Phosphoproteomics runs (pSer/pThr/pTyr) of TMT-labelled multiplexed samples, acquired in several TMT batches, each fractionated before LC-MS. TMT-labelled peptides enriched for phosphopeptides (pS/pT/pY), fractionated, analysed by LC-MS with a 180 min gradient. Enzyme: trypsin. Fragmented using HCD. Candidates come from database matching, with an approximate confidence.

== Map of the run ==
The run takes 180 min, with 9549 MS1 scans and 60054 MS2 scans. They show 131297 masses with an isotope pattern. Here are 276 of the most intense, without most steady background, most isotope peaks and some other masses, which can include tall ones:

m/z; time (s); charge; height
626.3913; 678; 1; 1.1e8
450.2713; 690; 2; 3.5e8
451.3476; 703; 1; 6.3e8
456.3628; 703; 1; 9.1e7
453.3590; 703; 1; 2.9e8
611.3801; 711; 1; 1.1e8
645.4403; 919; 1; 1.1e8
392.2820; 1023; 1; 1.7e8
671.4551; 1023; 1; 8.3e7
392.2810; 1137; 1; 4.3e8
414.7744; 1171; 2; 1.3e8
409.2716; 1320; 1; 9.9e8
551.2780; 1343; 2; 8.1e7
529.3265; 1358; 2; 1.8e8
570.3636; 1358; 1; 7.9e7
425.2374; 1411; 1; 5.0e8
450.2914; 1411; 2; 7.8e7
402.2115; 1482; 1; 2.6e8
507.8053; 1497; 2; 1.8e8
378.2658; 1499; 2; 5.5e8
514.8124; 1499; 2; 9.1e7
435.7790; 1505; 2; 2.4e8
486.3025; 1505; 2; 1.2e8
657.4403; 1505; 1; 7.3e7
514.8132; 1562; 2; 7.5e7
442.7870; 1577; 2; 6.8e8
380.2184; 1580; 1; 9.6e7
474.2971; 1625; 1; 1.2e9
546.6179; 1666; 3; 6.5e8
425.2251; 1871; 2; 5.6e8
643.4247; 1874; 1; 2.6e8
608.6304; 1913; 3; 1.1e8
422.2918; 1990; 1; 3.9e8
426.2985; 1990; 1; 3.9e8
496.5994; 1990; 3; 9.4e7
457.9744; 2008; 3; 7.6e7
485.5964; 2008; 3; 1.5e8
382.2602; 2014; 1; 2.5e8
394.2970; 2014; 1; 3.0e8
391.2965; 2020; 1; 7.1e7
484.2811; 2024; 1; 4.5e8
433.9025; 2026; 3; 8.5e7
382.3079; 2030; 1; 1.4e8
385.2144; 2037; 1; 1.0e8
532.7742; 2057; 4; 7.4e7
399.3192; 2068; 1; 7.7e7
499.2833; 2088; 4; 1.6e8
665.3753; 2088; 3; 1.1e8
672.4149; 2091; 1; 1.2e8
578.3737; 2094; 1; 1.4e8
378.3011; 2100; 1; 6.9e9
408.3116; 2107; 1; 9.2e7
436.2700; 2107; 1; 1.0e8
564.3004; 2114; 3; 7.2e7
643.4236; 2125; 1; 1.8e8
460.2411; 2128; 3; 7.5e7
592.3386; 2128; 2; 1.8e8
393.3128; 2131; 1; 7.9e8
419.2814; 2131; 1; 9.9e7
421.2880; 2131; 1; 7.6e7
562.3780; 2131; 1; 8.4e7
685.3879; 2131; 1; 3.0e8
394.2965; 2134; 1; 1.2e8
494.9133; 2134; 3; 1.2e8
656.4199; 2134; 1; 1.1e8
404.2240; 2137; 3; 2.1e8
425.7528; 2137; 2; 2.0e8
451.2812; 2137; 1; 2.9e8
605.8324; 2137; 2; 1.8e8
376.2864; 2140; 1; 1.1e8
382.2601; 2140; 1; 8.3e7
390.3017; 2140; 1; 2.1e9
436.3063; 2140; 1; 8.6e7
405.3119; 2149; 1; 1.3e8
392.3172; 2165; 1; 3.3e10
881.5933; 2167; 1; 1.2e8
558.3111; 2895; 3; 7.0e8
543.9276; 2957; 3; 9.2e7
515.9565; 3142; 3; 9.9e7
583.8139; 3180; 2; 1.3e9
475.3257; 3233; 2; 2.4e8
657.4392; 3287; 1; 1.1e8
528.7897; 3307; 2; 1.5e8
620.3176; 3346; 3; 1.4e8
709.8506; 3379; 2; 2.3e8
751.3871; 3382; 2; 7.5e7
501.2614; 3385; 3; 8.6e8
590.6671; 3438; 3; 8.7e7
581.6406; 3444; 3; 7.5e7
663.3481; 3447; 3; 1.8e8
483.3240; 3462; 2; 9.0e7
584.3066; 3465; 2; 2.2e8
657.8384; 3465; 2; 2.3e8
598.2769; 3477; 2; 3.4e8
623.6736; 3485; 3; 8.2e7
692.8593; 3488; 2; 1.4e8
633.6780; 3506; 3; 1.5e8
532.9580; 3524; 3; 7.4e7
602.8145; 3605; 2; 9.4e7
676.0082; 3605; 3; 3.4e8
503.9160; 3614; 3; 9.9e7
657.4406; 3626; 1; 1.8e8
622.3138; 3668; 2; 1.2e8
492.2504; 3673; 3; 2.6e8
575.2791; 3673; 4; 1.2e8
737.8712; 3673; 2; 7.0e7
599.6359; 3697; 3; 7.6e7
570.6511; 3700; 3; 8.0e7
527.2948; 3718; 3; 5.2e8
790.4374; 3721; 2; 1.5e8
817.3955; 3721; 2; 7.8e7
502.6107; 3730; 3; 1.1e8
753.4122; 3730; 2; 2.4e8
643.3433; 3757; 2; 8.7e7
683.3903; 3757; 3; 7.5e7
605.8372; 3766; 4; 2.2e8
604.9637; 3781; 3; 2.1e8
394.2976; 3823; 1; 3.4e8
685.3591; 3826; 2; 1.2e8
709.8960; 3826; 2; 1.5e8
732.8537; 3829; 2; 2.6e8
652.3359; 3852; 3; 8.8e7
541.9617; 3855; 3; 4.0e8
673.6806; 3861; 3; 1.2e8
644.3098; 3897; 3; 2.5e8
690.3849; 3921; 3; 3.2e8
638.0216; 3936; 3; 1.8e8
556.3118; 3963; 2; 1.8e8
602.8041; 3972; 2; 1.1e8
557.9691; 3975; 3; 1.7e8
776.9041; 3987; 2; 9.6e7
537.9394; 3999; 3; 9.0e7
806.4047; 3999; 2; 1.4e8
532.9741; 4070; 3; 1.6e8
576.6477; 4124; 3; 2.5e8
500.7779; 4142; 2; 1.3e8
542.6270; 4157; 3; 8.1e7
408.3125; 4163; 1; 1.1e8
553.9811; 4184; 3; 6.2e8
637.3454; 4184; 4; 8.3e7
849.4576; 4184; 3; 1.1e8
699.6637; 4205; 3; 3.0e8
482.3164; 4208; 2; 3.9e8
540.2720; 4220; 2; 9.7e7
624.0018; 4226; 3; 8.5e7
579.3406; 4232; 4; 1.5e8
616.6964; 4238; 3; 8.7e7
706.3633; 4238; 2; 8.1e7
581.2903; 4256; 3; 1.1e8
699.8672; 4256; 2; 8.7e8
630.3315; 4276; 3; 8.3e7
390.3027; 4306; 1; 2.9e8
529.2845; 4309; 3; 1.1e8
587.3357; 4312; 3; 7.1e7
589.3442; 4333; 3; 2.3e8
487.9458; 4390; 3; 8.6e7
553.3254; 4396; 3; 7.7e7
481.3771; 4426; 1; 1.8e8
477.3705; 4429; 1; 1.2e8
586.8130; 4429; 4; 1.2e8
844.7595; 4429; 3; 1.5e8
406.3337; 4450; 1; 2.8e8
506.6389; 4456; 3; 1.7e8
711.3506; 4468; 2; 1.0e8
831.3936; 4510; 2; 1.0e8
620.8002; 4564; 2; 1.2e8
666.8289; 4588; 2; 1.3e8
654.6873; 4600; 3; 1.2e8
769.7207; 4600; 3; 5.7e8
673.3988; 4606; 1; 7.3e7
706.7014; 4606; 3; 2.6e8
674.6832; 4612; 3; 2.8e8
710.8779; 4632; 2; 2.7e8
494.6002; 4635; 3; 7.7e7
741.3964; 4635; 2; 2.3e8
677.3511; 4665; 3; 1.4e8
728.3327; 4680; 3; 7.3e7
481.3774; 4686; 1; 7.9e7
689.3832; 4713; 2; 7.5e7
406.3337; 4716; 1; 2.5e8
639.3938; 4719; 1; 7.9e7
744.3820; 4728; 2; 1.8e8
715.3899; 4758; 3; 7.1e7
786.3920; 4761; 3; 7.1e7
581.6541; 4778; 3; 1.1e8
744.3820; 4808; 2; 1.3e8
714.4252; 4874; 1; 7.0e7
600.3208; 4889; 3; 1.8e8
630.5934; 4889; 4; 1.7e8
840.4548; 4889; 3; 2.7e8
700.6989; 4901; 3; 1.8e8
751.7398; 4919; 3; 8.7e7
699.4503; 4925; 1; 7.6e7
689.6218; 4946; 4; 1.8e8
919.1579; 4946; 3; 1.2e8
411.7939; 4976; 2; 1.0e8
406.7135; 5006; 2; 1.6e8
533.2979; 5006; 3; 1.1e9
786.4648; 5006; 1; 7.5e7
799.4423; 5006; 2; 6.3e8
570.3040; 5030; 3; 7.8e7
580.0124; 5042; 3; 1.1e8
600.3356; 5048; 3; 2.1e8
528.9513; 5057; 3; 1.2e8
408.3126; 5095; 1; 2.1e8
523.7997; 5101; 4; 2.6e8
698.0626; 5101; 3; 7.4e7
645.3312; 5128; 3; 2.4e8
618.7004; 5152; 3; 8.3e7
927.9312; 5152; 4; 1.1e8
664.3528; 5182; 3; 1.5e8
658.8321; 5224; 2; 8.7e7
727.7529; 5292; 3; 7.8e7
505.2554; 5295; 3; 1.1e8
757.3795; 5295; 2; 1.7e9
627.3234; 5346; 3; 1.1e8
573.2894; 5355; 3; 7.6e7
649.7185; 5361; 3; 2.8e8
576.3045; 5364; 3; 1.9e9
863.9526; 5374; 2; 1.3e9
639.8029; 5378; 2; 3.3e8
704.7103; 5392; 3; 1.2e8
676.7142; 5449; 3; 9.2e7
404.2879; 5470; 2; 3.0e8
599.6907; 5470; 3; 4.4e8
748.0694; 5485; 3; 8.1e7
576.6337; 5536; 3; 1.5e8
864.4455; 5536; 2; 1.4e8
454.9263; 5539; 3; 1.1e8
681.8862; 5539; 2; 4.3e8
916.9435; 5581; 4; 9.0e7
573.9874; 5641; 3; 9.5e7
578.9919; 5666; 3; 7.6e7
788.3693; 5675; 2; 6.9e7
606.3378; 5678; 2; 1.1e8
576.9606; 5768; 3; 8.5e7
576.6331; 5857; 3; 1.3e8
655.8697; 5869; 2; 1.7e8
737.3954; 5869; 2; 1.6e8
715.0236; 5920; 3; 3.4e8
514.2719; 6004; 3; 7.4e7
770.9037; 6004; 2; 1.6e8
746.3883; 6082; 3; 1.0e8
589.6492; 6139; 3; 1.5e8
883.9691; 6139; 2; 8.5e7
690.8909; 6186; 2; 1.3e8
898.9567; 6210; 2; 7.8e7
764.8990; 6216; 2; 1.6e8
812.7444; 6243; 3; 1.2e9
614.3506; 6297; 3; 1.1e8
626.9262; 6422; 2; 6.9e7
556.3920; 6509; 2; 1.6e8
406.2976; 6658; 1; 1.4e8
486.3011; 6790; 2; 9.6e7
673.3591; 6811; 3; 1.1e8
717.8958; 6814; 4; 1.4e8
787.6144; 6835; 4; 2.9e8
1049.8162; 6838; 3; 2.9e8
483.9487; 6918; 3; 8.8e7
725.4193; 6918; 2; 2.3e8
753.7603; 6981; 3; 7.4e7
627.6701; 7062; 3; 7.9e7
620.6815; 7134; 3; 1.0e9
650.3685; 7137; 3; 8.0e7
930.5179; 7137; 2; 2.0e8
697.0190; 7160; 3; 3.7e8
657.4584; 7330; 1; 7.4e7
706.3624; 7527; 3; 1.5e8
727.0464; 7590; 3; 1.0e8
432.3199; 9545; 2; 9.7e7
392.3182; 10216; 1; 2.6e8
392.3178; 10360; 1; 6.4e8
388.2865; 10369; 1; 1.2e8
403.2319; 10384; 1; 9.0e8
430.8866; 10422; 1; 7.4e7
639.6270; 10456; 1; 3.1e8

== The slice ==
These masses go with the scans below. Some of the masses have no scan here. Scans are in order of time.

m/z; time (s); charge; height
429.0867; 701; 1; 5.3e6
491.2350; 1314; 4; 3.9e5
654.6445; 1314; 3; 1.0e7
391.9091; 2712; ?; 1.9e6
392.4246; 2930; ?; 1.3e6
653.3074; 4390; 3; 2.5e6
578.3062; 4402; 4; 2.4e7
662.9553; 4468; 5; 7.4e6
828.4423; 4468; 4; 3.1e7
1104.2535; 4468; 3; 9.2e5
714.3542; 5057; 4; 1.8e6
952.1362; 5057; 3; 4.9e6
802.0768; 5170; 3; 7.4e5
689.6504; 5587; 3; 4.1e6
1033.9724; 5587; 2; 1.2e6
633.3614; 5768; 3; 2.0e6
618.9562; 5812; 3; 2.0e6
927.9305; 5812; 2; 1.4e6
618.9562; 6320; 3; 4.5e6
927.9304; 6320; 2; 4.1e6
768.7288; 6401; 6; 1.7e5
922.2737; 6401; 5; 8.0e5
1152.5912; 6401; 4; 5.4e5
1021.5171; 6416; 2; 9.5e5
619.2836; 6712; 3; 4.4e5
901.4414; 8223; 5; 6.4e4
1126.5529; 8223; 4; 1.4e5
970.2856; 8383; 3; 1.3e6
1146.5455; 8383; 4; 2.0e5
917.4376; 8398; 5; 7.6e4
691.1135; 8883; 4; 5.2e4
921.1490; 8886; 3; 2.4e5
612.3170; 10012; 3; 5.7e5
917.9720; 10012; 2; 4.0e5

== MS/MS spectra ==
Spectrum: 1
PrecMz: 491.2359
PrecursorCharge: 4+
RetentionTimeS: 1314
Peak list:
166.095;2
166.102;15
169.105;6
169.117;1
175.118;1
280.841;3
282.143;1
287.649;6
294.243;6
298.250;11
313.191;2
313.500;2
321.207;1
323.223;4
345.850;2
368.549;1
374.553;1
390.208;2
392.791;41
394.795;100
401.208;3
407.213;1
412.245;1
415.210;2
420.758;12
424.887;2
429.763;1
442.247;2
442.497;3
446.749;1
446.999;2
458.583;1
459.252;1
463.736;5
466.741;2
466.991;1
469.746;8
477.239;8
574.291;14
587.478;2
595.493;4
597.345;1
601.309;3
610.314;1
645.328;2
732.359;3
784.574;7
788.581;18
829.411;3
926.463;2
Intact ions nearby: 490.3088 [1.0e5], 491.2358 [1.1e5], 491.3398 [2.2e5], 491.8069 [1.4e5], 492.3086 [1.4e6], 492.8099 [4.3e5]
Best hit: [TMTpro]-ARS[Phospho]RT[Phospho]PPSAPSQSR
Certainty: probable
Marked peaks:
y5+	574.291
y4+	477.239
b5-H3PO4++	469.746
y5++	287.649
y9++	463.736
y7+	732.359
y8+	829.411
y6+	645.328
y8++	415.210
y9+	926.463
y3+	390.208
precursor-H3PO4++++	466.741
b8-H3PO4++	610.314
precursor-H3PO4++++ 13C	466.991
y1+	175.118

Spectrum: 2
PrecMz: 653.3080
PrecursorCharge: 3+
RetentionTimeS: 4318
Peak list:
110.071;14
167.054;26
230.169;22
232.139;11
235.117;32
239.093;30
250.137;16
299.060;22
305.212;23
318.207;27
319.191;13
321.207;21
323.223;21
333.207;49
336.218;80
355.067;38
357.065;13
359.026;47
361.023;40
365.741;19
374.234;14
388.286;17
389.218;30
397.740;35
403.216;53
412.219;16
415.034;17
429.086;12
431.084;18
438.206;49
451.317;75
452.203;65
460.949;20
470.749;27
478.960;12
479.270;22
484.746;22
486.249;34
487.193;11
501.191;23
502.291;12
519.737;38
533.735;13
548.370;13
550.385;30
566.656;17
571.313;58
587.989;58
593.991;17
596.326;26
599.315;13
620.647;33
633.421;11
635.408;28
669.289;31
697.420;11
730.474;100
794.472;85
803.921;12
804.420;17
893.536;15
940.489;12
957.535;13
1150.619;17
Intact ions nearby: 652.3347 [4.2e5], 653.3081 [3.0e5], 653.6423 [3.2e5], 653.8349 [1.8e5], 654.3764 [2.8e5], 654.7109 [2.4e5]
Best hit: [TMTpro]-S[Phospho]QS[Phospho]PHYPM[Oxidation]VK[TMTpro]
Certainty: confident
Marked peaks:
y4-CH4SO+	730.474
y4+	794.472
y1+	451.317
b5-H3PO4++	452.203
y4++	397.740
precursor-H3PO4+++	620.647
b3-H3PO4+	669.289
y2+	550.385
y7++	596.326
b5++	501.191
whole tag	305.212
y5++	479.270
y4-CH4SO++	365.741
y5-CH4SO+	893.536
immonium H	110.071
b6-H3PO4++	533.735
y5+	957.535
b2-H3PO4+	502.291
y3+	697.420
y3-CH4SO+	633.421

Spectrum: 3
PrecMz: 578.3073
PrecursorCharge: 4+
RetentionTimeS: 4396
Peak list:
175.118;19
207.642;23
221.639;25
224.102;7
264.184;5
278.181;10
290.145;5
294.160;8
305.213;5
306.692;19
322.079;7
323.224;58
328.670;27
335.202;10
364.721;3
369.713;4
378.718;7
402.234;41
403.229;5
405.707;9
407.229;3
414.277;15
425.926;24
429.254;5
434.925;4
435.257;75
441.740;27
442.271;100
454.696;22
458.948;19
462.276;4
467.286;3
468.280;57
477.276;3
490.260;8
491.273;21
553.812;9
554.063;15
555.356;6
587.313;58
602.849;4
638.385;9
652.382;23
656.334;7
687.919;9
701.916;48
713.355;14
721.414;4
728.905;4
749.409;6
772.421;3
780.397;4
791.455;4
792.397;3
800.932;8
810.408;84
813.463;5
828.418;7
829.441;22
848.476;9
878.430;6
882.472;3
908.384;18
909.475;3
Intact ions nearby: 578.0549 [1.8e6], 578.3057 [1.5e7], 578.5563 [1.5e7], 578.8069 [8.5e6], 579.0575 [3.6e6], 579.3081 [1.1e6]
Best hit: none found

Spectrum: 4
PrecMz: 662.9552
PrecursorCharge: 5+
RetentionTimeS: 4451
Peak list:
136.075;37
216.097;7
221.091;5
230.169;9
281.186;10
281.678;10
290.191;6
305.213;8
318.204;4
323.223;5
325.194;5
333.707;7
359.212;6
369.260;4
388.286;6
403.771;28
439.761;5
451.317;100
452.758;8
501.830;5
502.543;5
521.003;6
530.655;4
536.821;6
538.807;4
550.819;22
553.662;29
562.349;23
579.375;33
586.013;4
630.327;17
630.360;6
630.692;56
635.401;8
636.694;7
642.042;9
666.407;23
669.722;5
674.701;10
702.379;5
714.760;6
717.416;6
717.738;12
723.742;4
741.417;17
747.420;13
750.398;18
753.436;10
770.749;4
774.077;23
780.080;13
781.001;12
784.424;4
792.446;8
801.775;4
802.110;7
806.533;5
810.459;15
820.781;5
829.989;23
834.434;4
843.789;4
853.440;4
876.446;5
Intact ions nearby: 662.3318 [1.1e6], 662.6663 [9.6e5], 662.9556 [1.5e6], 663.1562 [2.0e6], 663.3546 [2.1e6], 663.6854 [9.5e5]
Best hit: [TMTpro]-K[TMTpro]S[Phospho]PVGK[TMTpro]S[Phospho]PPATGSAYGSSQK[TMTpro]
Certainty: probable
Marked peaks:
y1+	451.317
immonium Y	136.075
y2+	579.375
b2-H3PO4++	403.771
y3+	666.407
y2-NH3+	562.349
b7-H3PO4++	829.989
b4++	550.819
y5+	810.459
b14+++	780.080
y4+	753.436
b10+++	674.701
y2-NH3++	281.678
whole tag	305.213
y5-H2O+	792.446
b2++	452.758
internal SQ	216.097
y3++	333.707
y2++	290.191
y3-NH3++	325.194
b4-H3PO4++	501.830
b2-H3PO4+	806.533
internal YG	221.091
b15+++	834.434
b6+++	530.655
b1++	369.260
b16+++	853.440

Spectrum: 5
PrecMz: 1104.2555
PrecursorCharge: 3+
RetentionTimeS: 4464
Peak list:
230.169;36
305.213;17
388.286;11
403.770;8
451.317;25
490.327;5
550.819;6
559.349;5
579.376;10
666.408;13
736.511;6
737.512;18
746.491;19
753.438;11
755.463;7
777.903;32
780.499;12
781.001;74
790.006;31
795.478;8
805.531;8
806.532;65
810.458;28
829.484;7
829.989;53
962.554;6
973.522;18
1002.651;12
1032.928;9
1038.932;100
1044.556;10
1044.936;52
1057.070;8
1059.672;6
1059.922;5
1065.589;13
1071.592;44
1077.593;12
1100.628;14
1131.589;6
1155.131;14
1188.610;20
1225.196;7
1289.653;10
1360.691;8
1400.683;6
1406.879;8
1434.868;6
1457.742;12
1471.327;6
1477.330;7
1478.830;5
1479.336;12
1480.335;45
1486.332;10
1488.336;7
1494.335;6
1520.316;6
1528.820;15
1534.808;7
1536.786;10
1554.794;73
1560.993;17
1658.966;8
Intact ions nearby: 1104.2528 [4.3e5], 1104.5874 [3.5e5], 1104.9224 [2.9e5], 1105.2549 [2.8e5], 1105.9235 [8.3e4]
The same neutral mass as scan 4, in a different charge state and at about the same time. Recurring here: scan 4's b4++, y1+, y2+, y3+, y4+ and y5+.
Best hit: [TMTpro]-K[TMTpro]S[Phospho]PVGK[TMTpro]S[Phospho]PPATGSAYGSSQK[TMTpro]
Certainty: confident
Marked peaks:
y13+	1554.794
b2-H3PO4+	806.532
b7-H3PO4++	829.989
precursor-H3PO4+++	1071.592
y13++	777.903
y5+	810.458
y1+	451.317
y9+	1188.610
b6-H3PO4++	746.491
b1+	737.512
y6+	973.522
whole tag	305.213
b4+	1100.628
y18-H3PO4++	1155.131
y3+	666.408
y12+	1457.742
b4-H3PO4+	1002.651
y4+	753.438
y13-H2O+	1536.786
y10+	1289.653
y7+	1044.556
y2+	579.376
y11+	1360.691
y16-H3PO4++	1057.070
b7-H3PO4+	1658.966
b2-H3PO4++	403.770
b6++	795.478
b10-H3PO4++	962.554
b5-H3PO4+	1059.672
y8+	1131.589
b4++	550.819
internal GK[TMTpro]	490.327

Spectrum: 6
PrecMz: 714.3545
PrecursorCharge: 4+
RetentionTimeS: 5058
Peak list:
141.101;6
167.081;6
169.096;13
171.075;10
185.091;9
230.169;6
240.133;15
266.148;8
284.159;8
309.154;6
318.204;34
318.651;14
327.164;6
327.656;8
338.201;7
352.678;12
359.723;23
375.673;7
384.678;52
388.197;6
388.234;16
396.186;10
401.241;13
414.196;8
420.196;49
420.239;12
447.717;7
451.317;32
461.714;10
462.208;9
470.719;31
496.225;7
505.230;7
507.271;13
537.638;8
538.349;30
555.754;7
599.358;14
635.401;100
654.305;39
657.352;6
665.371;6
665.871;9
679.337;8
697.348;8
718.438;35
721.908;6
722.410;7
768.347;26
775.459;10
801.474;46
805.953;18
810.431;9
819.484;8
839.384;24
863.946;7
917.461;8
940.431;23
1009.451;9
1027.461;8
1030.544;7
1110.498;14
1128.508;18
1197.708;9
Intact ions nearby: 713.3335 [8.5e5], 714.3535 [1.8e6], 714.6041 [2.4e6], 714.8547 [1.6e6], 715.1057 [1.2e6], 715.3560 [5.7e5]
Best hit: [TMTpro]-DSM[Oxidation]NATSTPAASSPSVLTT[Phospho]PSK[TMTpro]
Certainty: confident
Marked peaks:
y3+	635.401
b3+	654.305
y4-H3PO4+	718.438
y3++	318.204
y1+	451.317
y2+	538.349
b4+	768.347
b5+	839.384
b6+	940.431
y4-H3PO4++	359.723
b8+	1128.508
internal PAA	240.133
b8-H2O+	1110.498
b2+	507.271
internal PA	169.096
b1+	420.239
b7-H2O+	1009.451
internal SP	185.091
y5+	917.461
internal PAASS	414.196
y5-H3PO4+	819.484
internal PSV-H2O	266.148
b7+	1027.461
internal PSV	284.159
y14++	863.946
y6+	1030.544
y9++	657.352
internal PA-CO	141.101
internal SP-H2O	167.081
internal PAAS	327.164

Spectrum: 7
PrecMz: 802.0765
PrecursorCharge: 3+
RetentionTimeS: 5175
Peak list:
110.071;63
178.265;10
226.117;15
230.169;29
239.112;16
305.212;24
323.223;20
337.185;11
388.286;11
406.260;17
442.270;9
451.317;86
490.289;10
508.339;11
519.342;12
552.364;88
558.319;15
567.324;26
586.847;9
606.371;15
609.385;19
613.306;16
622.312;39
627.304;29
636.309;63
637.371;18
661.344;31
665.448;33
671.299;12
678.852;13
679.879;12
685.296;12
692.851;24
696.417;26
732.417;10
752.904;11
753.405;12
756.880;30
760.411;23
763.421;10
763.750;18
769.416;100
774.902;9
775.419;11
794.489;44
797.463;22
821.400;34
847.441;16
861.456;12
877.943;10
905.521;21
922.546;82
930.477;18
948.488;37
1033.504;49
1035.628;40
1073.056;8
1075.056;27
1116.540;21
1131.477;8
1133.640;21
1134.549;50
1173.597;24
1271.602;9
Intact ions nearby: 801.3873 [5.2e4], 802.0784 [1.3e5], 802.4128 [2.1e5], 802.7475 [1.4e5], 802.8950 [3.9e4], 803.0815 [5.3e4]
Best hit: [TMTpro]-TLSGS[Phospho]EGDTHIQEITK[TMTpro]
Certainty: probable
Close rivals: [TMTpro]-TLS[Phospho]GSEGDTHIQEITK[TMTpro] (unlikely)
Same sequence; the site is what is uncertain.
Marked peaks for the first candidate:
precursor-H3PO4+++	769.416
y2+	552.364
y1+	451.317
y5+	922.546
b10-H3PO4++	636.309
immonium H	110.071
b9-H3PO4+	1134.549
b8-H3PO4+	1033.504
y4+	794.489
y6+	1035.628
b13-H3PO4++	821.400
y3+	665.448
b12-H3PO4++	756.880
b11-H3PO4++	692.851
whole tag	305.212
y5-NH3+	905.521
y8++	637.371
b1+	406.260
internal TH	239.112
b3+	606.371
b2+	519.342
b10++	685.296
b6-H3PO4+	861.456
b5-H3PO4+	732.417
b14-H3PO4++	877.943
y7++	586.847
b10-H3PO4+	1271.602
b8+	1131.477

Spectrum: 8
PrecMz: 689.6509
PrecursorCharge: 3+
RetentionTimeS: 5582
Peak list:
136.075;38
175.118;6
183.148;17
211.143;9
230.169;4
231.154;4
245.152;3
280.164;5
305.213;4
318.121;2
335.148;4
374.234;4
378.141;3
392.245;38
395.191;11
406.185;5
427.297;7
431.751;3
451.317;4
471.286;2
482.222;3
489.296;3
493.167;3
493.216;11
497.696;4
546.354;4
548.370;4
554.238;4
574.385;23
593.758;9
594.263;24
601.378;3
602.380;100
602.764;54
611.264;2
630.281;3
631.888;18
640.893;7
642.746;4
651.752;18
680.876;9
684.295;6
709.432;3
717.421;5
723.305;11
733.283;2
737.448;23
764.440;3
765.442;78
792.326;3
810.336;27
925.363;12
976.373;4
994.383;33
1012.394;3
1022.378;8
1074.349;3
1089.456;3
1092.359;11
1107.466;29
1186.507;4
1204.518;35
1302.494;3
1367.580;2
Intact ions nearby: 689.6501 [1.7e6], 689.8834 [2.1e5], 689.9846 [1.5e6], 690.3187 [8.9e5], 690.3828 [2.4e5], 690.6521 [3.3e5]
Best hit: [TMTpro]-SPIYPLS[Phospho]DSETSAC[Carbamidomethyl]R
Certainty: confident
Marked peaks:
b3+	602.380
b4+	765.442
y11-H3PO4++	602.764
immonium Y	136.075
b1+	392.245
y11-H3PO4+	1204.518
y9-H3PO4+	994.383
y10-H3PO4+	1107.466
y7+	810.336
y5+	594.263
a4+	737.448
a3+	574.385
y11++	651.752
internal PI-CO	183.148
y8+	925.363
y9+	1092.359
y4+	493.216
y6+	723.305
internal PI	211.143
y12-H3PO4++	684.295
y1+	175.118
y3+	406.185
y2+	335.148
y10-H3PO4++	554.238
whole tag	305.213
y11-H2O++	642.746
y9-H3PO4++	497.696
internal PLS[Phospho]	378.141
internal PLS[Phospho]D	493.167
y7-H2O+	792.326
b2+	489.296
y9-H2O+	1074.349
y11+	1302.494
y2-NH3+	318.121
y12++	733.283
b2-H2O+	471.286
y12-H3PO4+	1367.580

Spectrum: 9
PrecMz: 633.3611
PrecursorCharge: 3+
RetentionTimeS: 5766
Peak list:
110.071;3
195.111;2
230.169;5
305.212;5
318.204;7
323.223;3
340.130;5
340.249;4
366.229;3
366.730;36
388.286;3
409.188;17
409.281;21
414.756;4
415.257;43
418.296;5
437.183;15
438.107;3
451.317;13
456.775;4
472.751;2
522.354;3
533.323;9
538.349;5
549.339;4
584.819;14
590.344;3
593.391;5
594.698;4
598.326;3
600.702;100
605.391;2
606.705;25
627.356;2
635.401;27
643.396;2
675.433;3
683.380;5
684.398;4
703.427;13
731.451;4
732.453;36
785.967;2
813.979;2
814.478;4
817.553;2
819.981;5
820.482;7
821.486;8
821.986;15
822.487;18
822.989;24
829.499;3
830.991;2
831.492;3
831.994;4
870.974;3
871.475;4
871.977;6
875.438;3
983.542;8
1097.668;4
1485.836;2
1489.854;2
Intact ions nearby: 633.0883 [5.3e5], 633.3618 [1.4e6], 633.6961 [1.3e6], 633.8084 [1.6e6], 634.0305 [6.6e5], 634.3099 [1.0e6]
Best hit: [TMTpro]-LDGLPNS[Phospho]PIRK[TMTpro]
Certainty: probable
Marked peaks:
precursor-H3PO4+++	600.702
y4++	409.281
y1+	451.317
b4+	703.427
b2+	533.323
b7-H3PO4+	983.542
b1+	418.296
y9++	683.380
whole tag	305.212
y7-H3PO4++	549.339
y7-H3PO4+	1097.668
a4+	675.433
b3+	590.344
y7++	598.326
precursor-H2O+++	627.356
y4+	817.553

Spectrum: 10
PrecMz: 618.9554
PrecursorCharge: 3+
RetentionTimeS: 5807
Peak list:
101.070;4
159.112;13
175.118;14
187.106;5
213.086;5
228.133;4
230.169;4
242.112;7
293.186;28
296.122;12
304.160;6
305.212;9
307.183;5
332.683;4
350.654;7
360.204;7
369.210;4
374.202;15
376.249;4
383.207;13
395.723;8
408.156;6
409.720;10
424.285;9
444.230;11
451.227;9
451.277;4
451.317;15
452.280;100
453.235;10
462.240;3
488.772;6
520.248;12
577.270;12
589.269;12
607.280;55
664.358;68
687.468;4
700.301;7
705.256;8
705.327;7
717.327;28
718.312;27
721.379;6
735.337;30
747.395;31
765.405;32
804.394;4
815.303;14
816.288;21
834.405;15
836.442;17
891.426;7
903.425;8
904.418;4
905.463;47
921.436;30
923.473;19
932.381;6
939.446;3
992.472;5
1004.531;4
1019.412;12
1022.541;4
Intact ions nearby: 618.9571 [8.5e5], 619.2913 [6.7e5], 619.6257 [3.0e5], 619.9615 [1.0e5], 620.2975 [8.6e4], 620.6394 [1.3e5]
Best hit: [TMTpro]-FPDTASVQSS[Phospho]FER
Certainty: confident
Marked peaks:
b1+	452.280
b3+	664.358
y5-H3PO4+	607.280
b6-H2O+	905.463
b4+	765.405
b4-H2O+	747.395
y8-H3PO4+	921.436
y6-H3PO4+	735.337
y6-NH3+	816.288
b6+	923.473
b5+	836.442
y7-H3PO4+	834.405
y6-H2O+	815.303
y1+	175.118
internal SV-CO	159.112
y8+	1019.412
y4-H3PO4+	520.248
whole tag	305.212
a1+	424.285
y3+	451.227
y5+	705.256
y2+	304.160
y6-H2O++	408.156
y7+	932.381
internal SV	187.106
y9-H3PO4+	992.472
internal PD	213.086
immonium Q	101.070
b7+	1022.541
b7-H2O+	1004.531
internal VQ	228.133

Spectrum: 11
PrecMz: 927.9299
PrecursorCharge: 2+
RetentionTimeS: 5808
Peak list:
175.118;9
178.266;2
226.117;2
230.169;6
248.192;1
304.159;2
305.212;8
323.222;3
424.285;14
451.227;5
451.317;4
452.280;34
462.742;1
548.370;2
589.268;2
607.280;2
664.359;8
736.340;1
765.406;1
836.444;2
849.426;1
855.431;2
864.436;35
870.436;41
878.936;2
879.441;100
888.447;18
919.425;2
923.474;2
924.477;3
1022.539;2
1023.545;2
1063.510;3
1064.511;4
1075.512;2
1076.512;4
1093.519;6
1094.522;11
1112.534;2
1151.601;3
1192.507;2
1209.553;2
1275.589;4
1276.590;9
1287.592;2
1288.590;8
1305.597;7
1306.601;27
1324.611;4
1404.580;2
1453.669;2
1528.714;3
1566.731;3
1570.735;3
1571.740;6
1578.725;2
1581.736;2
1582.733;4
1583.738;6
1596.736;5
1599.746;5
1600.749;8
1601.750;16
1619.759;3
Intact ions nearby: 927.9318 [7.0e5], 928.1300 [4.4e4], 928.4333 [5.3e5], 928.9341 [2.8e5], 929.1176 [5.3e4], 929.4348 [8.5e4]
The same neutral mass as scan 10, in a different charge state and at about the same time. A modification may sit on another residue here, which would move the fragments between the two sites. The peaks in common include scan 10's b3+, b4+, b5+, b6+, b7+, y1+, y2+ and y3+.
Best hit: [TMTpro]-FPDTASVQS[Phospho]SFER
Certainty: possible
Close rivals: [TMTpro]-FPDTASVQSS[Phospho]FER (possible)
Same sequence; the site is what is uncertain.
Marked peaks for the first candidate:
b1+	452.280
a1+	424.285
y1+	175.118
whole tag	305.212
b3+	664.359
y12-H3PO4+	1305.597
y10-H3PO4+	1093.519
y3+	451.227
b5+	836.444
precursor-H3PO4++	878.936
b6+	923.474
y5-H3PO4+	607.280
y2+	304.159
b7+	1022.539
b4+	765.406

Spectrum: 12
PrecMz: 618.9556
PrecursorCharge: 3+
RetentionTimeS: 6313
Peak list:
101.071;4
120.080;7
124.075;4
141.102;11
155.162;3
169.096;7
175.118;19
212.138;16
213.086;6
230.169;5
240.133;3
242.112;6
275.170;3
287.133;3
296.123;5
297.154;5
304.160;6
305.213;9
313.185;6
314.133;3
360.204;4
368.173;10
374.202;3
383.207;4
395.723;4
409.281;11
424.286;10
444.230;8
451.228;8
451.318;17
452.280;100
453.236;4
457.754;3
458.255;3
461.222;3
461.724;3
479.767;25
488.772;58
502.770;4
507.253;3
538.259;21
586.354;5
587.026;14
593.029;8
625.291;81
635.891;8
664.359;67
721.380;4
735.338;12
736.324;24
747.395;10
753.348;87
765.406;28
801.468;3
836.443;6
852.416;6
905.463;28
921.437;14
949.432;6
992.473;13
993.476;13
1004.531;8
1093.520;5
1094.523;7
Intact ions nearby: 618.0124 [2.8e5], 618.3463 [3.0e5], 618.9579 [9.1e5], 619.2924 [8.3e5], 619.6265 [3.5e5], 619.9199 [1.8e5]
Same precursor as scan 10, but 8 min later. A modification may sit on another residue here, which would move the fragments between the two sites. Recurring here: scan 10's b1+, b3+, b4+, b5+, y1+, y2+ and y3+.
Best hit: [TMTpro]-FPDTAS[Phospho]VQSSFER
Certainty: confident
Marked peaks:
b1+	452.280
y6+	753.348
y5+	625.291
b3+	664.359
b6-H3PO4+	905.463
b4+	765.406
y6-NH3+	736.324
y4+	538.259
y1+	175.118
y8-H3PO4+	921.437
y9-H3PO4+ 13C	993.476
y9-H3PO4+	992.473
y6-H2O+	735.338
a1+	424.286
y6-H2O++	368.173
b4-H2O+	747.395
whole tag	305.213
b7-H3PO4+	1004.531
y3+	451.228
immonium F	120.080
internal PD	213.086
b5+	836.443
y2+	304.160
y7+	852.416
y10-H3PO4+	1093.520
internal PDT-H2O	296.123
immonium Q	101.071
y2-NH3+	287.133
internal PDT	314.133
y8-H3PO4++ 13C	461.724
y8-H3PO4++	461.222

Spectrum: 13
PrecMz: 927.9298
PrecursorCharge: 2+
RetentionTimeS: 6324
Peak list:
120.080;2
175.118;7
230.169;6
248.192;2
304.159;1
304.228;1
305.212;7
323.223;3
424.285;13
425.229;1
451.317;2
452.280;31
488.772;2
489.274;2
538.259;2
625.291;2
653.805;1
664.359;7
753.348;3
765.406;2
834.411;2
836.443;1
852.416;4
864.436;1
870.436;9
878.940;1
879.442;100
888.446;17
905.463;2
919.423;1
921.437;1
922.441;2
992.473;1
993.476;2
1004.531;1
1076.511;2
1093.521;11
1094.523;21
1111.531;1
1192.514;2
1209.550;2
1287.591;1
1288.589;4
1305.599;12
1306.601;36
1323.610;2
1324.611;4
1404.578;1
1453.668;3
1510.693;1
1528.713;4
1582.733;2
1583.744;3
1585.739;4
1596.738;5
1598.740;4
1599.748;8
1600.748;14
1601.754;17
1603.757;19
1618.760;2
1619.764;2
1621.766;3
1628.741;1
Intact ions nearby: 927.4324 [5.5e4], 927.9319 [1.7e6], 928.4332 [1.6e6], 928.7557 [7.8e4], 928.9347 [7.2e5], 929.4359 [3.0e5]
Same neutral mass as scan 12, at another charge and at about the same time. Recurring here: scan 12's b4+, b5+, y1+, y2+, y4+, y5+, y6+ and y7+.
Best hit: [TMTpro]-FPDTAS[Phospho]VQSSFER
Certainty: confident
Marked peaks:
b1+	452.280
a1+	424.285
y12-H3PO4+	1305.599
y10-H3PO4+	1093.521
whole tag	305.212
y1+	175.118
b3+	664.359
y7+	852.416
y6+	753.348
y5+	625.291
b6-H3PO4+	905.463
y4+	538.259
immonium F	120.080
y7-H2O+	834.411
y8-H3PO4+ 13C	922.441
b4+	765.406
b7-H3PO4+	1004.531
y9-H3PO4+	992.473
y8-H3PO4+	921.437
precursor-H3PO4++	878.940
precursor-NH3++	919.423
y2+	304.159
b5+	836.443

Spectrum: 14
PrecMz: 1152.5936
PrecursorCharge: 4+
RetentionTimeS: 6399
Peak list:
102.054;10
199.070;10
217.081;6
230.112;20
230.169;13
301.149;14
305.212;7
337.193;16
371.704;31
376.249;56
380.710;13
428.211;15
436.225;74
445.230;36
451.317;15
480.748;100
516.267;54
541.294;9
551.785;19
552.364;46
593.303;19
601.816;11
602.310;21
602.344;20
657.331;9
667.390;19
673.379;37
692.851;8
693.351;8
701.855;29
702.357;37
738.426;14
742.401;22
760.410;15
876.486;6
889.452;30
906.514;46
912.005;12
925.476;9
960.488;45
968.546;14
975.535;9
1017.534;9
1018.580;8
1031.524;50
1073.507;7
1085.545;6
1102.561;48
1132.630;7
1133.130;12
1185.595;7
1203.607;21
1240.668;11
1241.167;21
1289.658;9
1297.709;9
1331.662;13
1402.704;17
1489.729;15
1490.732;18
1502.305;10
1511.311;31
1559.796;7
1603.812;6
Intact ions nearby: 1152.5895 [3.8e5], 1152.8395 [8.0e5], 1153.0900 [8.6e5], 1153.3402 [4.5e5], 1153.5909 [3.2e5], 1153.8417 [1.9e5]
Best hit: [TMTpro]-APEASEAAATQASPTTQLSETQVLATENK[TMTpro]S[Phospho]PAADTK[TMTpro]
Certainty: probable
Marked peaks:
b1+	376.249
b8+	1031.524
b9+	1102.561
y6+	906.514
y2+	552.364
b7+	960.488
b4+	673.379
b6+	889.452
b5-H2O+	742.401
b10+	1203.607
y18-H3PO4++ 13C	1241.167
internal TQ	230.112
b3+	602.344
y3+	667.390
b13+ 13C	1490.732
b12+	1402.704
b13+	1489.729
internal PTTQ	428.211
y1+	451.317
b5+	760.410
y13-H3PO4++	968.546
y4+	738.426
internal ATQ	301.149
b11+	1331.662
y12-H3PO4++	912.005
y16-H3PO4++ 13C	1133.130
y18-H3PO4++	1240.668
immonium E	102.054
internal SE-H2O	199.070
y13++	1017.534
y18++	1289.658
internal PTTQL	541.294
y7-H3PO4+	975.535
y11++	925.476
y23++	1559.796
y7+	1073.507
b10-H2O+	1185.595
whole tag	305.212
y16-H3PO4++	1132.630
internal SE	217.081
y11-H3PO4++	876.486

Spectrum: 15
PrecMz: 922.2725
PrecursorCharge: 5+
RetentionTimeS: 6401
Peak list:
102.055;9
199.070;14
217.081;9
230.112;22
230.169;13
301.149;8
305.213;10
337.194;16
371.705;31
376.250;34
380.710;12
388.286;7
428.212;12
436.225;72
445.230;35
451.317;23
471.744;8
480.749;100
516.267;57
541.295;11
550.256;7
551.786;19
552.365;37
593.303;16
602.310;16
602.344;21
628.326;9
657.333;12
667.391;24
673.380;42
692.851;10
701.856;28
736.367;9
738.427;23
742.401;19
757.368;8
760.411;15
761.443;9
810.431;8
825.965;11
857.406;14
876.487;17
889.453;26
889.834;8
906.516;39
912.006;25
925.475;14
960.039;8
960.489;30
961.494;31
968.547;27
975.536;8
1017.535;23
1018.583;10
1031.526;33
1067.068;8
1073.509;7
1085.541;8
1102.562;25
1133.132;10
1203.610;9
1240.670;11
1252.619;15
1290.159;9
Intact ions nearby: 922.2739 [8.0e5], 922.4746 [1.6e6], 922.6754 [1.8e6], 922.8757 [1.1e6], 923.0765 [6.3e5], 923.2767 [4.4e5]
Same neutral mass as scan 14, at another charge and at about the same time. Shared peaks include that scan's y1+, y2+, y3+, y4+, y6+, y7+, y11++ and y13++.
Best hit: [TMTpro]-APEASEAAATQASPTTQLSETQVLATENK[TMTpro]S[Phospho]PAADTK[TMTpro]
Certainty: confident
Marked peaks:
b4+	673.380
y6+	906.516
y2+	552.365
b1+	376.250
b8+	1031.526
b7+ 13C	961.494
b7+	960.489
y13-H3PO4++	968.547
b6+	889.453
b9+	1102.562
y12-H3PO4++	912.006
y3+	667.391
y1+	451.317
y4+	738.427
y13++	1017.535
internal TQ	230.112
b3+	602.344
b5-H2O+	742.401
y11-H3PO4++	876.487
b5+	760.411
y11++	925.475
internal SE-H2O	199.070
internal PTTQ	428.212
internal PTTQL	541.295
y10-H3PO4++	825.965
y18-H3PO4++	1240.670
whole tag	305.213
internal PTTQLS	628.326
immonium E	102.055
y9-H3PO4++	761.443
b10+	1203.610
internal SE	217.081
internal ATQ	301.149
y7-H3PO4+	975.536
y9++	810.431
y14++	1067.068
y7+	1073.509

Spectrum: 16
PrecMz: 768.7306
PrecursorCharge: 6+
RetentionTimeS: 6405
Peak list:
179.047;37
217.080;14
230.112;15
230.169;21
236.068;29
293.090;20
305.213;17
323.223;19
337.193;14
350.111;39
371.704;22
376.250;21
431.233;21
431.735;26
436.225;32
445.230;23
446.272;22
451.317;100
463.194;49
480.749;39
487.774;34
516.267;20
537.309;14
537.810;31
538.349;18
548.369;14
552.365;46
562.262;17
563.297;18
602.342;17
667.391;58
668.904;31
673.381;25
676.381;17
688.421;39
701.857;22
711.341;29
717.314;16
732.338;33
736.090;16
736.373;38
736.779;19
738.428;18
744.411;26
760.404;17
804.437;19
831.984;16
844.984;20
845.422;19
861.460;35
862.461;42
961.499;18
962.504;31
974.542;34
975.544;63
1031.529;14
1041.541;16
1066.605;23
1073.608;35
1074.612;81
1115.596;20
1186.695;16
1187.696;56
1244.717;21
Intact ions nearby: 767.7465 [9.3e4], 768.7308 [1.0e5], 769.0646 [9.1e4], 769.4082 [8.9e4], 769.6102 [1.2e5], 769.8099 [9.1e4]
Best hit: [TMTpro]-APEASEAAATQASPTTQLSETQVLATENK[TMTpro]S[Phospho]PAADTK[TMTpro]
Certainty: possible
Close rivals: [TMTpro]-APEASEAAATQAS[Phospho]PTTQLSETQVLATENK[TMTpro]SPAADTK[TMTpro] (unlikely)
Same sequence; the site is what is uncertain.
Marked peaks for the first candidate:
y1+	451.317
y7-H3PO4+	975.544
y3+	667.391
y2+	552.365
y8-H2O++	744.411
b4+	673.381
b1+	376.250
y4+	738.428
b3+	602.342
whole tag	305.213
b8+	1031.529

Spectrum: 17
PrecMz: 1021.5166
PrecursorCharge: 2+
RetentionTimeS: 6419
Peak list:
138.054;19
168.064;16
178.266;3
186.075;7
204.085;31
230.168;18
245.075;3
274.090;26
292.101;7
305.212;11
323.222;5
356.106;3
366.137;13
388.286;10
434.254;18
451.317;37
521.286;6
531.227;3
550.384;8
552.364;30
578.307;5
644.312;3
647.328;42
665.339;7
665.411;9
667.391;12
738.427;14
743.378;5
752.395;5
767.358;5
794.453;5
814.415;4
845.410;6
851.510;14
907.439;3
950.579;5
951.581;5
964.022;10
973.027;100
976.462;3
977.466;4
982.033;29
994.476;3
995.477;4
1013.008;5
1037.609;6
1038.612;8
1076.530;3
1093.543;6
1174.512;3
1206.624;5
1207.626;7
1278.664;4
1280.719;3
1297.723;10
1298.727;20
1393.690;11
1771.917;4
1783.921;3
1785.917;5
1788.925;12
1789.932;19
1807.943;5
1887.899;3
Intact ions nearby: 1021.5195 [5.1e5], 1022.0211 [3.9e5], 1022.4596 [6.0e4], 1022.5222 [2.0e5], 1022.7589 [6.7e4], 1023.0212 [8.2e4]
Best hit: [TMTpro]-ESGS[Phospho]PYSVLADTK[TMTpro]
Certainty: confident
Marked peaks:
b4-H3PO4+	647.328
y1+	451.317
y2+	552.364
b1+	434.254
y5+	851.510
y4+	738.427
y3+	667.391
whole tag	305.212
y9+	1297.723
y7+ 13C	1038.612
b9-H3PO4+ 13C	1207.626
y7+	1037.609
b8-H3PO4+	1093.543
b2+	521.286
precursor-NH3++	1013.008
b3+	578.307
y6+ 13C	951.581
b9-H3PO4+	1206.624
y6+	950.579
b7-H3PO4+ 13C	995.477
b7-H3PO4+	994.476
b6-H3PO4+	907.439

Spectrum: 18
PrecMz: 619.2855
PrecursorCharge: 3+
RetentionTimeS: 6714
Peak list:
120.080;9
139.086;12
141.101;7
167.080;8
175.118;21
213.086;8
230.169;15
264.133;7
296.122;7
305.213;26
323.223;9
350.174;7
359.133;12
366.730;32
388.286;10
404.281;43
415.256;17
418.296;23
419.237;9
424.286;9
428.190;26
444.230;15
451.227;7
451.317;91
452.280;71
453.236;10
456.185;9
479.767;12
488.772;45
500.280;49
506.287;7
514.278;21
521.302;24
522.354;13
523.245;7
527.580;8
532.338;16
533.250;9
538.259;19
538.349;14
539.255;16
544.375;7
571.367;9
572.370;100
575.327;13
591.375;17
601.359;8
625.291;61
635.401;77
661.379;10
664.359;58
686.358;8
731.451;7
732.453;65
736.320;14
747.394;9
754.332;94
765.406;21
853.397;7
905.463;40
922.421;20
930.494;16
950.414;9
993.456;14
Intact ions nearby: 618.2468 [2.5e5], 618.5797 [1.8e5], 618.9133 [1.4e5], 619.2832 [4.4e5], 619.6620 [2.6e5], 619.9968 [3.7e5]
Against scan 13, the neutral mass is about 0.99 Da heavier. Recurring here: that scan's b1+, b3+, b4+, y1+, y4+ and y5+. Moved by the same mass: scan 13's y6+ to 754.332, y7+ to 853.397.
Best hit: [TMTpro]-FPDTAS[Phospho]VQ[Deamidated]SSFER
Certainty: probable
Marked peaks:
y6+	754.332
b1+	452.280
y5+	625.291
b3+	664.359
b6-H3PO4+	905.463
whole tag	305.213
b4+	765.406
y1+	175.118
y8-H3PO4+	922.421
y4+	538.259
y6-H2O+	736.320
y9-H3PO4+	993.456
b4-H2O+	747.394
immonium F	120.080
a1+	424.286
y3+	451.227
y7+	853.397

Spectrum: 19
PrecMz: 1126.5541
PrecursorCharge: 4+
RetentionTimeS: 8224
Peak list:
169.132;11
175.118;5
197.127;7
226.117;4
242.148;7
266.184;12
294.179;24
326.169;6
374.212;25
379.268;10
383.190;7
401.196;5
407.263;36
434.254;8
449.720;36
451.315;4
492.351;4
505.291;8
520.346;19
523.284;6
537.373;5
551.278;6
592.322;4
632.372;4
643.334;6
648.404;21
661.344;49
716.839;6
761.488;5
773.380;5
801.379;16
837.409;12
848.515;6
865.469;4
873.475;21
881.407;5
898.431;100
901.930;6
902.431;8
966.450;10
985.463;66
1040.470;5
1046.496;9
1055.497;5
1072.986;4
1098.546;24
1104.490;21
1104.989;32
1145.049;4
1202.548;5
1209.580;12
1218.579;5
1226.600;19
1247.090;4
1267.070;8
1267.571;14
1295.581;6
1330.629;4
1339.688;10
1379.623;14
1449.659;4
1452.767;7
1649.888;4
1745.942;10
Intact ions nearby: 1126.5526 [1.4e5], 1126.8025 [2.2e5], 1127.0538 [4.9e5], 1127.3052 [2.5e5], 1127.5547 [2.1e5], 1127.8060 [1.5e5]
Best hit: [TMTpro]-EASS[Phospho]PPTHIQLQEEM[Oxidation]EPVEGPAPPVLIQLSPPNTDAGAR
Certainty: probable
Marked peaks:
y9+	898.431
y10+	985.463
b4-H3PO4+	661.344
internal PPVL	407.263
y9++	449.720
b16++ 13C	1104.989
y4+	374.212
internal PPV	294.179
y11+	1098.546
y17++	873.475
internal PPVLIQ	648.404
b16++	1104.490
y12+	1226.600
internal PPVLI	520.346
y8+	801.379
b19++ 13C	1267.571
b22++	1379.623
b12++	837.409
y12-NH3+	1209.580
internal PV-CO	169.132
y17+	1745.942
b14++	966.450
y13+	1339.688
b1+	434.254
b2+	505.291
b19++	1267.070
b13++ 13C	902.431
internal PV	197.127
internal PVEG	383.190
internal IQ	242.148
y14+	1452.767
internal EPV	326.169
b10++	716.839
b20++	1295.581
b13++	901.930
internal PVEGPA	551.278
b11++	773.380
y9-NH3+	881.407
y1+	175.118
b16-H3PO4++	1055.497
b18++	1202.548
y8++	401.196
b3+	592.322
b22-H3PO4++	1330.629
internal GPA	226.117

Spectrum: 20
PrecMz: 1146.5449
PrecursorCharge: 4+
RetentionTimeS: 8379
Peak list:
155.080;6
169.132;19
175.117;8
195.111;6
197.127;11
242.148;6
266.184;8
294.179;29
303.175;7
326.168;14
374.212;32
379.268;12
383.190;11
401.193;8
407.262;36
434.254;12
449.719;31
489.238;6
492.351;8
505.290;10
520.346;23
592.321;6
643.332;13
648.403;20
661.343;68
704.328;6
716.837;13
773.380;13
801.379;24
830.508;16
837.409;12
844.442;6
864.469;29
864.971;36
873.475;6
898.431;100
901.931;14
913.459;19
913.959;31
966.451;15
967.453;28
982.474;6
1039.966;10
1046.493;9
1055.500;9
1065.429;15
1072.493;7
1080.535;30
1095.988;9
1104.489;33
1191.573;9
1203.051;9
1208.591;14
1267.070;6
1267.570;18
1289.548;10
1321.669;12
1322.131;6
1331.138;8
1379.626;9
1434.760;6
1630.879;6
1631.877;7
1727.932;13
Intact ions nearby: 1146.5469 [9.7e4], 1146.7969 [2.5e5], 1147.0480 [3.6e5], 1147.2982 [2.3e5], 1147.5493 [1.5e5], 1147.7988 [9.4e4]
Against scan 19, the neutral mass is about 79.96 Da heavier. The peaks in common include scan 19's b19++, b22++, y1+, y4+, y8+, y8++, y9+ and y9++. Moved by the same mass, divided by the ion's charge: scan 19's y10+ to 1065.429, y17++ to 913.459.
Best hit: [TMTpro]-EASS[Phospho]PPTHIQLQEEM[Oxidation]EPVEGPAPPVLIQLS[Phospho]PPNTDAGAR
Certainty: confident
Marked peaks:
y9+	898.431
b4-H3PO4+	661.343
y17-H3PO4++ 13C	864.971
internal PPVL	407.262
b16++	1104.489
y4+	374.212
y17++ 13C	913.959
y9++	449.719
y11-H3PO4+	1080.535
y17-H3PO4++	864.469
internal PPV	294.179
y10-H3PO4+	967.453
y8+	801.379
internal PPVLI	520.346
internal PPVLIQ	648.403
y17++	913.459
internal PV-CO	169.132
y10+	1065.429
b14++	966.451
y12-H3PO4+	1208.591
b13++	901.931
internal EPV	326.168
y17-H3PO4+	1727.932
b10++	716.837
b11++	773.380
y13-H3PO4+	1321.669
b1+	434.254
b12++	837.409
internal PVEG	383.190
internal PV	197.127
b2+	505.290
y12-NH3+	1289.548
b15++	1039.966
b16-H3PO4++	1055.500
b22++	1379.626
y8++	401.193
y1+	175.117
y16-H3PO4+ 13C	1631.877
y3+	303.175
y16-H3PO4+	1630.879
y14-H3PO4+	1434.760
y7+	704.328
internal PP	195.111
b3+	592.321
b19++	1267.070
internal IQ	242.148
internal GP	155.080
y5+	489.238

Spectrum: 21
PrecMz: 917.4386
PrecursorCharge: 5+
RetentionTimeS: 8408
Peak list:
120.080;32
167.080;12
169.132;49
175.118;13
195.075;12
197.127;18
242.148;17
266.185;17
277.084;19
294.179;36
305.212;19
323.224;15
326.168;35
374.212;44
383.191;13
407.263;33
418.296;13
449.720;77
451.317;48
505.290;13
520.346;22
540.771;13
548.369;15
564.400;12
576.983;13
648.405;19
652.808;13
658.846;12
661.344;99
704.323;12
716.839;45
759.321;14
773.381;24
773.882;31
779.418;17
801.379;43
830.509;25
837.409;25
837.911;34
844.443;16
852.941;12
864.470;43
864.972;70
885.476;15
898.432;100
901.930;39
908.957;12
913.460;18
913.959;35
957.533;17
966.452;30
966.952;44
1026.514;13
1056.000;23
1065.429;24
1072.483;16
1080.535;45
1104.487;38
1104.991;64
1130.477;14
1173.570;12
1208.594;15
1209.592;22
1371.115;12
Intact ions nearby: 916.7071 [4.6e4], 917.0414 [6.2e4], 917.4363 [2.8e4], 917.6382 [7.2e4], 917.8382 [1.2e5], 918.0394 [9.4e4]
Same neutral mass as scan 20, at another charge and at about the same time. Recurring here: that scan's y1+, y4+, y7+, y8+, y9+, y9++, y10+ and y17++.
Best hit: [TMTpro]-EASS[Phospho]PPTHIQLQEEM[Oxidation]EPVEGPAPPVLIQLS[Phospho]PPNTDAGAR
Certainty: possible
Close rivals: [TMTpro]-EAS[Phospho]SPPTHIQLQEEM[Oxidation]EPVEGPAPPVLIQLS[Phospho]PPNTDAGAR (unlikely)
Same sequence; the site is what is uncertain.
Marked peaks for the first candidate:
y9+	898.432
b4-H3PO4+	661.344
y9++	449.720
y17-H3PO4++ 13C	864.972
b16++ 13C	1104.991
internal PV-CO	169.132
b10++	716.839
y11-H3PO4+	1080.535
y4+	374.212
b14++ 13C	966.952
y8+	801.379
y17-H3PO4++	864.470
b13++	901.930
b16++	1104.487
internal PPV	294.179
internal EPV	326.168
y17++ 13C	913.959
b12++ 13C	837.911
internal PPVL	407.263
b11++ 13C	773.882
b14++	966.452
b12++	837.409
b11++	773.381
y10+	1065.429
y12-H3PO4+ 13C	1209.592
internal PPVLI	520.346
whole tag	305.212
internal PPVLIQ	648.405
internal EM[Oxidation]	277.084
y17++	913.460
internal PV	197.127
internal IQ	242.148
y12-H3PO4+	1208.594
b4+	759.321
y1+	175.118
b9++	652.808
internal PVEG	383.191
b2+	505.290
y11-H3PO4++	540.771
b13-H3PO4++	852.941
y7+	704.323
b22-NH3++	1371.115

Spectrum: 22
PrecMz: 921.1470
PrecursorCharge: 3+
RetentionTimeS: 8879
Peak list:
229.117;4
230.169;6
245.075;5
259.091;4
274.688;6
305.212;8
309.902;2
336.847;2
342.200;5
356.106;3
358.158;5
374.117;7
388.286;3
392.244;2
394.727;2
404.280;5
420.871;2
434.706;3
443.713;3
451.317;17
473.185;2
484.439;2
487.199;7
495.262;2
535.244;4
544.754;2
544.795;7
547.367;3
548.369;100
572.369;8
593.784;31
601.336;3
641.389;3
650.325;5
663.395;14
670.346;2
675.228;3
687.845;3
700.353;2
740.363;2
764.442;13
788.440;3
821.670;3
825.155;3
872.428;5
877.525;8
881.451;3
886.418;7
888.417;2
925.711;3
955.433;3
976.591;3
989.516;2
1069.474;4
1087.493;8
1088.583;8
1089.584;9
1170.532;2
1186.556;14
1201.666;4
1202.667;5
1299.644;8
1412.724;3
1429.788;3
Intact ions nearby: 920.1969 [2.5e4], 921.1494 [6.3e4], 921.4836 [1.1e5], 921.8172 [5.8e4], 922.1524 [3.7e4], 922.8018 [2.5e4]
Best hit: [TMTpro]-VS[Phospho]VSESNVLLDEEVLTDPK[TMTpro]
Certainty: probable
Marked peaks:
y2+	548.369
y1+	451.317
b8+	1186.556
y3+	663.395
y4+	764.442
b8-H3PO4+ 13C	1089.584
b8-H3PO4+	1088.583
b9+	1299.644
b7+	1087.493
b3-H3PO4+	572.369
whole tag	305.212
y5+	877.525
b5+	886.418
internal LDEE	487.199
internal DEE	374.117
y2++	274.688
b9-H3PO4+ 13C	1202.667
internal LDE	358.158
internal DE	245.075
internal LLD	342.200
b1+	404.280
b9-H3PO4+	1201.666
b7-H2O+	1069.474
internal LD	229.117
internal EE	259.091
internal DEE-H2O	356.106
b10+	1412.724
y6+	976.591
b6-H2O+	955.433
b11-H3PO4+	1429.788
y11++	788.440
internal DEEV	473.185
b3+	670.346
b7-H3PO4+	989.516

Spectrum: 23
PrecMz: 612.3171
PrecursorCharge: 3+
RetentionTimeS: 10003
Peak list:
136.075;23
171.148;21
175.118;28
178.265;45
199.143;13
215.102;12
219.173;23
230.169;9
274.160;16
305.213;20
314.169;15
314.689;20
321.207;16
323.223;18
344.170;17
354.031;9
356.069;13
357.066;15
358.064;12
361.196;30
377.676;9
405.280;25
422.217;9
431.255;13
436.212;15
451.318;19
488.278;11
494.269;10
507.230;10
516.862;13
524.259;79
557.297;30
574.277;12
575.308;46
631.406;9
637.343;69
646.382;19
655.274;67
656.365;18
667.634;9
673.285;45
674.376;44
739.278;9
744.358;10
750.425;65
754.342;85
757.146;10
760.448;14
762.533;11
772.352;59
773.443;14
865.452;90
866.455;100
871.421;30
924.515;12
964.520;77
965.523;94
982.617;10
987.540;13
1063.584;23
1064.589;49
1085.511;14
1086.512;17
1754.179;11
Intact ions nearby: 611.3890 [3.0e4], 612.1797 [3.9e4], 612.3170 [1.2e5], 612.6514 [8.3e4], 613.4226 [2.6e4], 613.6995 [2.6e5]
Best hit: [TMTpro]-GS[Phospho]GSVVVDLLYWR
Certainty: confident
Marked peaks:
y6+ 13C	866.455
y7+ 13C	965.523
y6+	865.452
b5-H2O+	754.342
y3+	524.259
y7+	964.520
y4+	637.343
b4-H2O+	655.274
y5+	750.425
b5+	772.352
b4-H3PO4+	575.308
b4+	673.285
b5-H3PO4+	674.376
b6+	871.421
y2+	361.196
y1+	175.118
y8+	1063.584
immonium Y	136.075
internal VV-CO	171.148
whole tag	305.213
b8+ 13C	1086.512
y2-NH3+	344.170
internal VVD	314.169
b8+	1085.511
b6-H3PO4+	773.443
internal VV	199.143
b8-H3PO4+	987.540
b2-H3PO4+	431.255
internal VD	215.102
b3-H3PO4+	488.278
y3-NH3+	507.230
a5+	744.358

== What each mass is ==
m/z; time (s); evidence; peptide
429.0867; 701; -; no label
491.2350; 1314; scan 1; [TMTpro]-ARS[Phospho]RT[Phospho]PPSAPSQSR
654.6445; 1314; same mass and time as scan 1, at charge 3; [TMTpro]-ARS[Phospho]RT[Phospho]PPSAPSQSR
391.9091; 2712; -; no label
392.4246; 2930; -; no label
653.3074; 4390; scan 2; [TMTpro]-S[Phospho]QS[Phospho]PHYPM[Oxidation]VK[TMTpro]
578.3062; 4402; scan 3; no label
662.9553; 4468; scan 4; [TMTpro]-K[TMTpro]S[Phospho]PVGK[TMTpro]S[Phospho]PPATGSAYGSSQK[TMTpro]
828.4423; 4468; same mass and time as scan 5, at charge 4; [TMTpro]-K[TMTpro]S[Phospho]PVGK[TMTpro]S[Phospho]PPATGSAYGSSQK[TMTpro]
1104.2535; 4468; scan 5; [TMTpro]-K[TMTpro]S[Phospho]PVGK[TMTpro]S[Phospho]PPATGSAYGSSQK[TMTpro]
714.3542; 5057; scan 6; [TMTpro]-DSM[Oxidation]NATSTPAASSPSVLTT[Phospho]PSK[TMTpro]
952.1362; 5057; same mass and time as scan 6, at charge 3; [TMTpro]-DSM[Oxidation]NATSTPAASSPSVLTT[Phospho]PSK[TMTpro]
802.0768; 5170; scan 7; [TMTpro]-TLSGS[Phospho]EGDTHIQEITK[TMTpro] (site uncertain)
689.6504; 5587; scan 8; [TMTpro]-SPIYPLS[Phospho]DSETSAC[Carbamidomethyl]R
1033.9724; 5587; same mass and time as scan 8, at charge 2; [TMTpro]-SPIYPLS[Phospho]DSETSAC[Carbamidomethyl]R
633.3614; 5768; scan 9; [TMTpro]-LDGLPNS[Phospho]PIRK[TMTpro]
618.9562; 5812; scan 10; [TMTpro]-FPDTASVQSS[Phospho]FER
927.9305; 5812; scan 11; [TMTpro]-FPDTASVQS[Phospho]SFER (site uncertain)
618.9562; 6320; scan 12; [TMTpro]-FPDTAS[Phospho]VQSSFER
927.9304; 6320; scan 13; [TMTpro]-FPDTAS[Phospho]VQSSFER
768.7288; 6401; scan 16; [TMTpro]-APEASEAAATQASPTTQLSETQVLATENK[TMTpro]S[Phospho]PAADTK[TMTpro] (only a guess)
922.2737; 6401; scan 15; [TMTpro]-APEASEAAATQASPTTQLSETQVLATENK[TMTpro]S[Phospho]PAADTK[TMTpro]
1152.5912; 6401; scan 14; [TMTpro]-APEASEAAATQASPTTQLSETQVLATENK[TMTpro]S[Phospho]PAADTK[TMTpro]
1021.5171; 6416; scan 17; [TMTpro]-ESGS[Phospho]PYSVLADTK[TMTpro]
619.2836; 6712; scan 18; [TMTpro]-FPDTAS[Phospho]VQ[Deamidated]SSFER
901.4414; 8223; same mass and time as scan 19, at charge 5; [TMTpro]-EASS[Phospho]PPTHIQLQEEM[Oxidation]EPVEGPAPPVLIQLSPPNTDAGAR
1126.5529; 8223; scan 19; [TMTpro]-EASS[Phospho]PPTHIQLQEEM[Oxidation]EPVEGPAPPVLIQLSPPNTDAGAR
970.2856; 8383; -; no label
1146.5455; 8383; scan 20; [TMTpro]-EASS[Phospho]PPTHIQLQEEM[Oxidation]EPVEGPAPPVLIQLS[Phospho]PPNTDAGAR
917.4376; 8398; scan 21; [TMTpro]-EASS[Phospho]PPTHIQLQEEM[Oxidation]EPVEGPAPPVLIQLS[Phospho]PPNTDAGAR (site uncertain)
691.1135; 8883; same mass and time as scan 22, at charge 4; [TMTpro]-VS[Phospho]VSESNVLLDEEVLTDPK[TMTpro]
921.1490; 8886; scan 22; [TMTpro]-VS[Phospho]VSESNVLLDEEVLTDPK[TMTpro]
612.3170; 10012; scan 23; [TMTpro]-GS[Phospho]GSVVVDLLYWR
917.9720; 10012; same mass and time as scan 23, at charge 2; [TMTpro]-GS[Phospho]GSVVVDLLYWR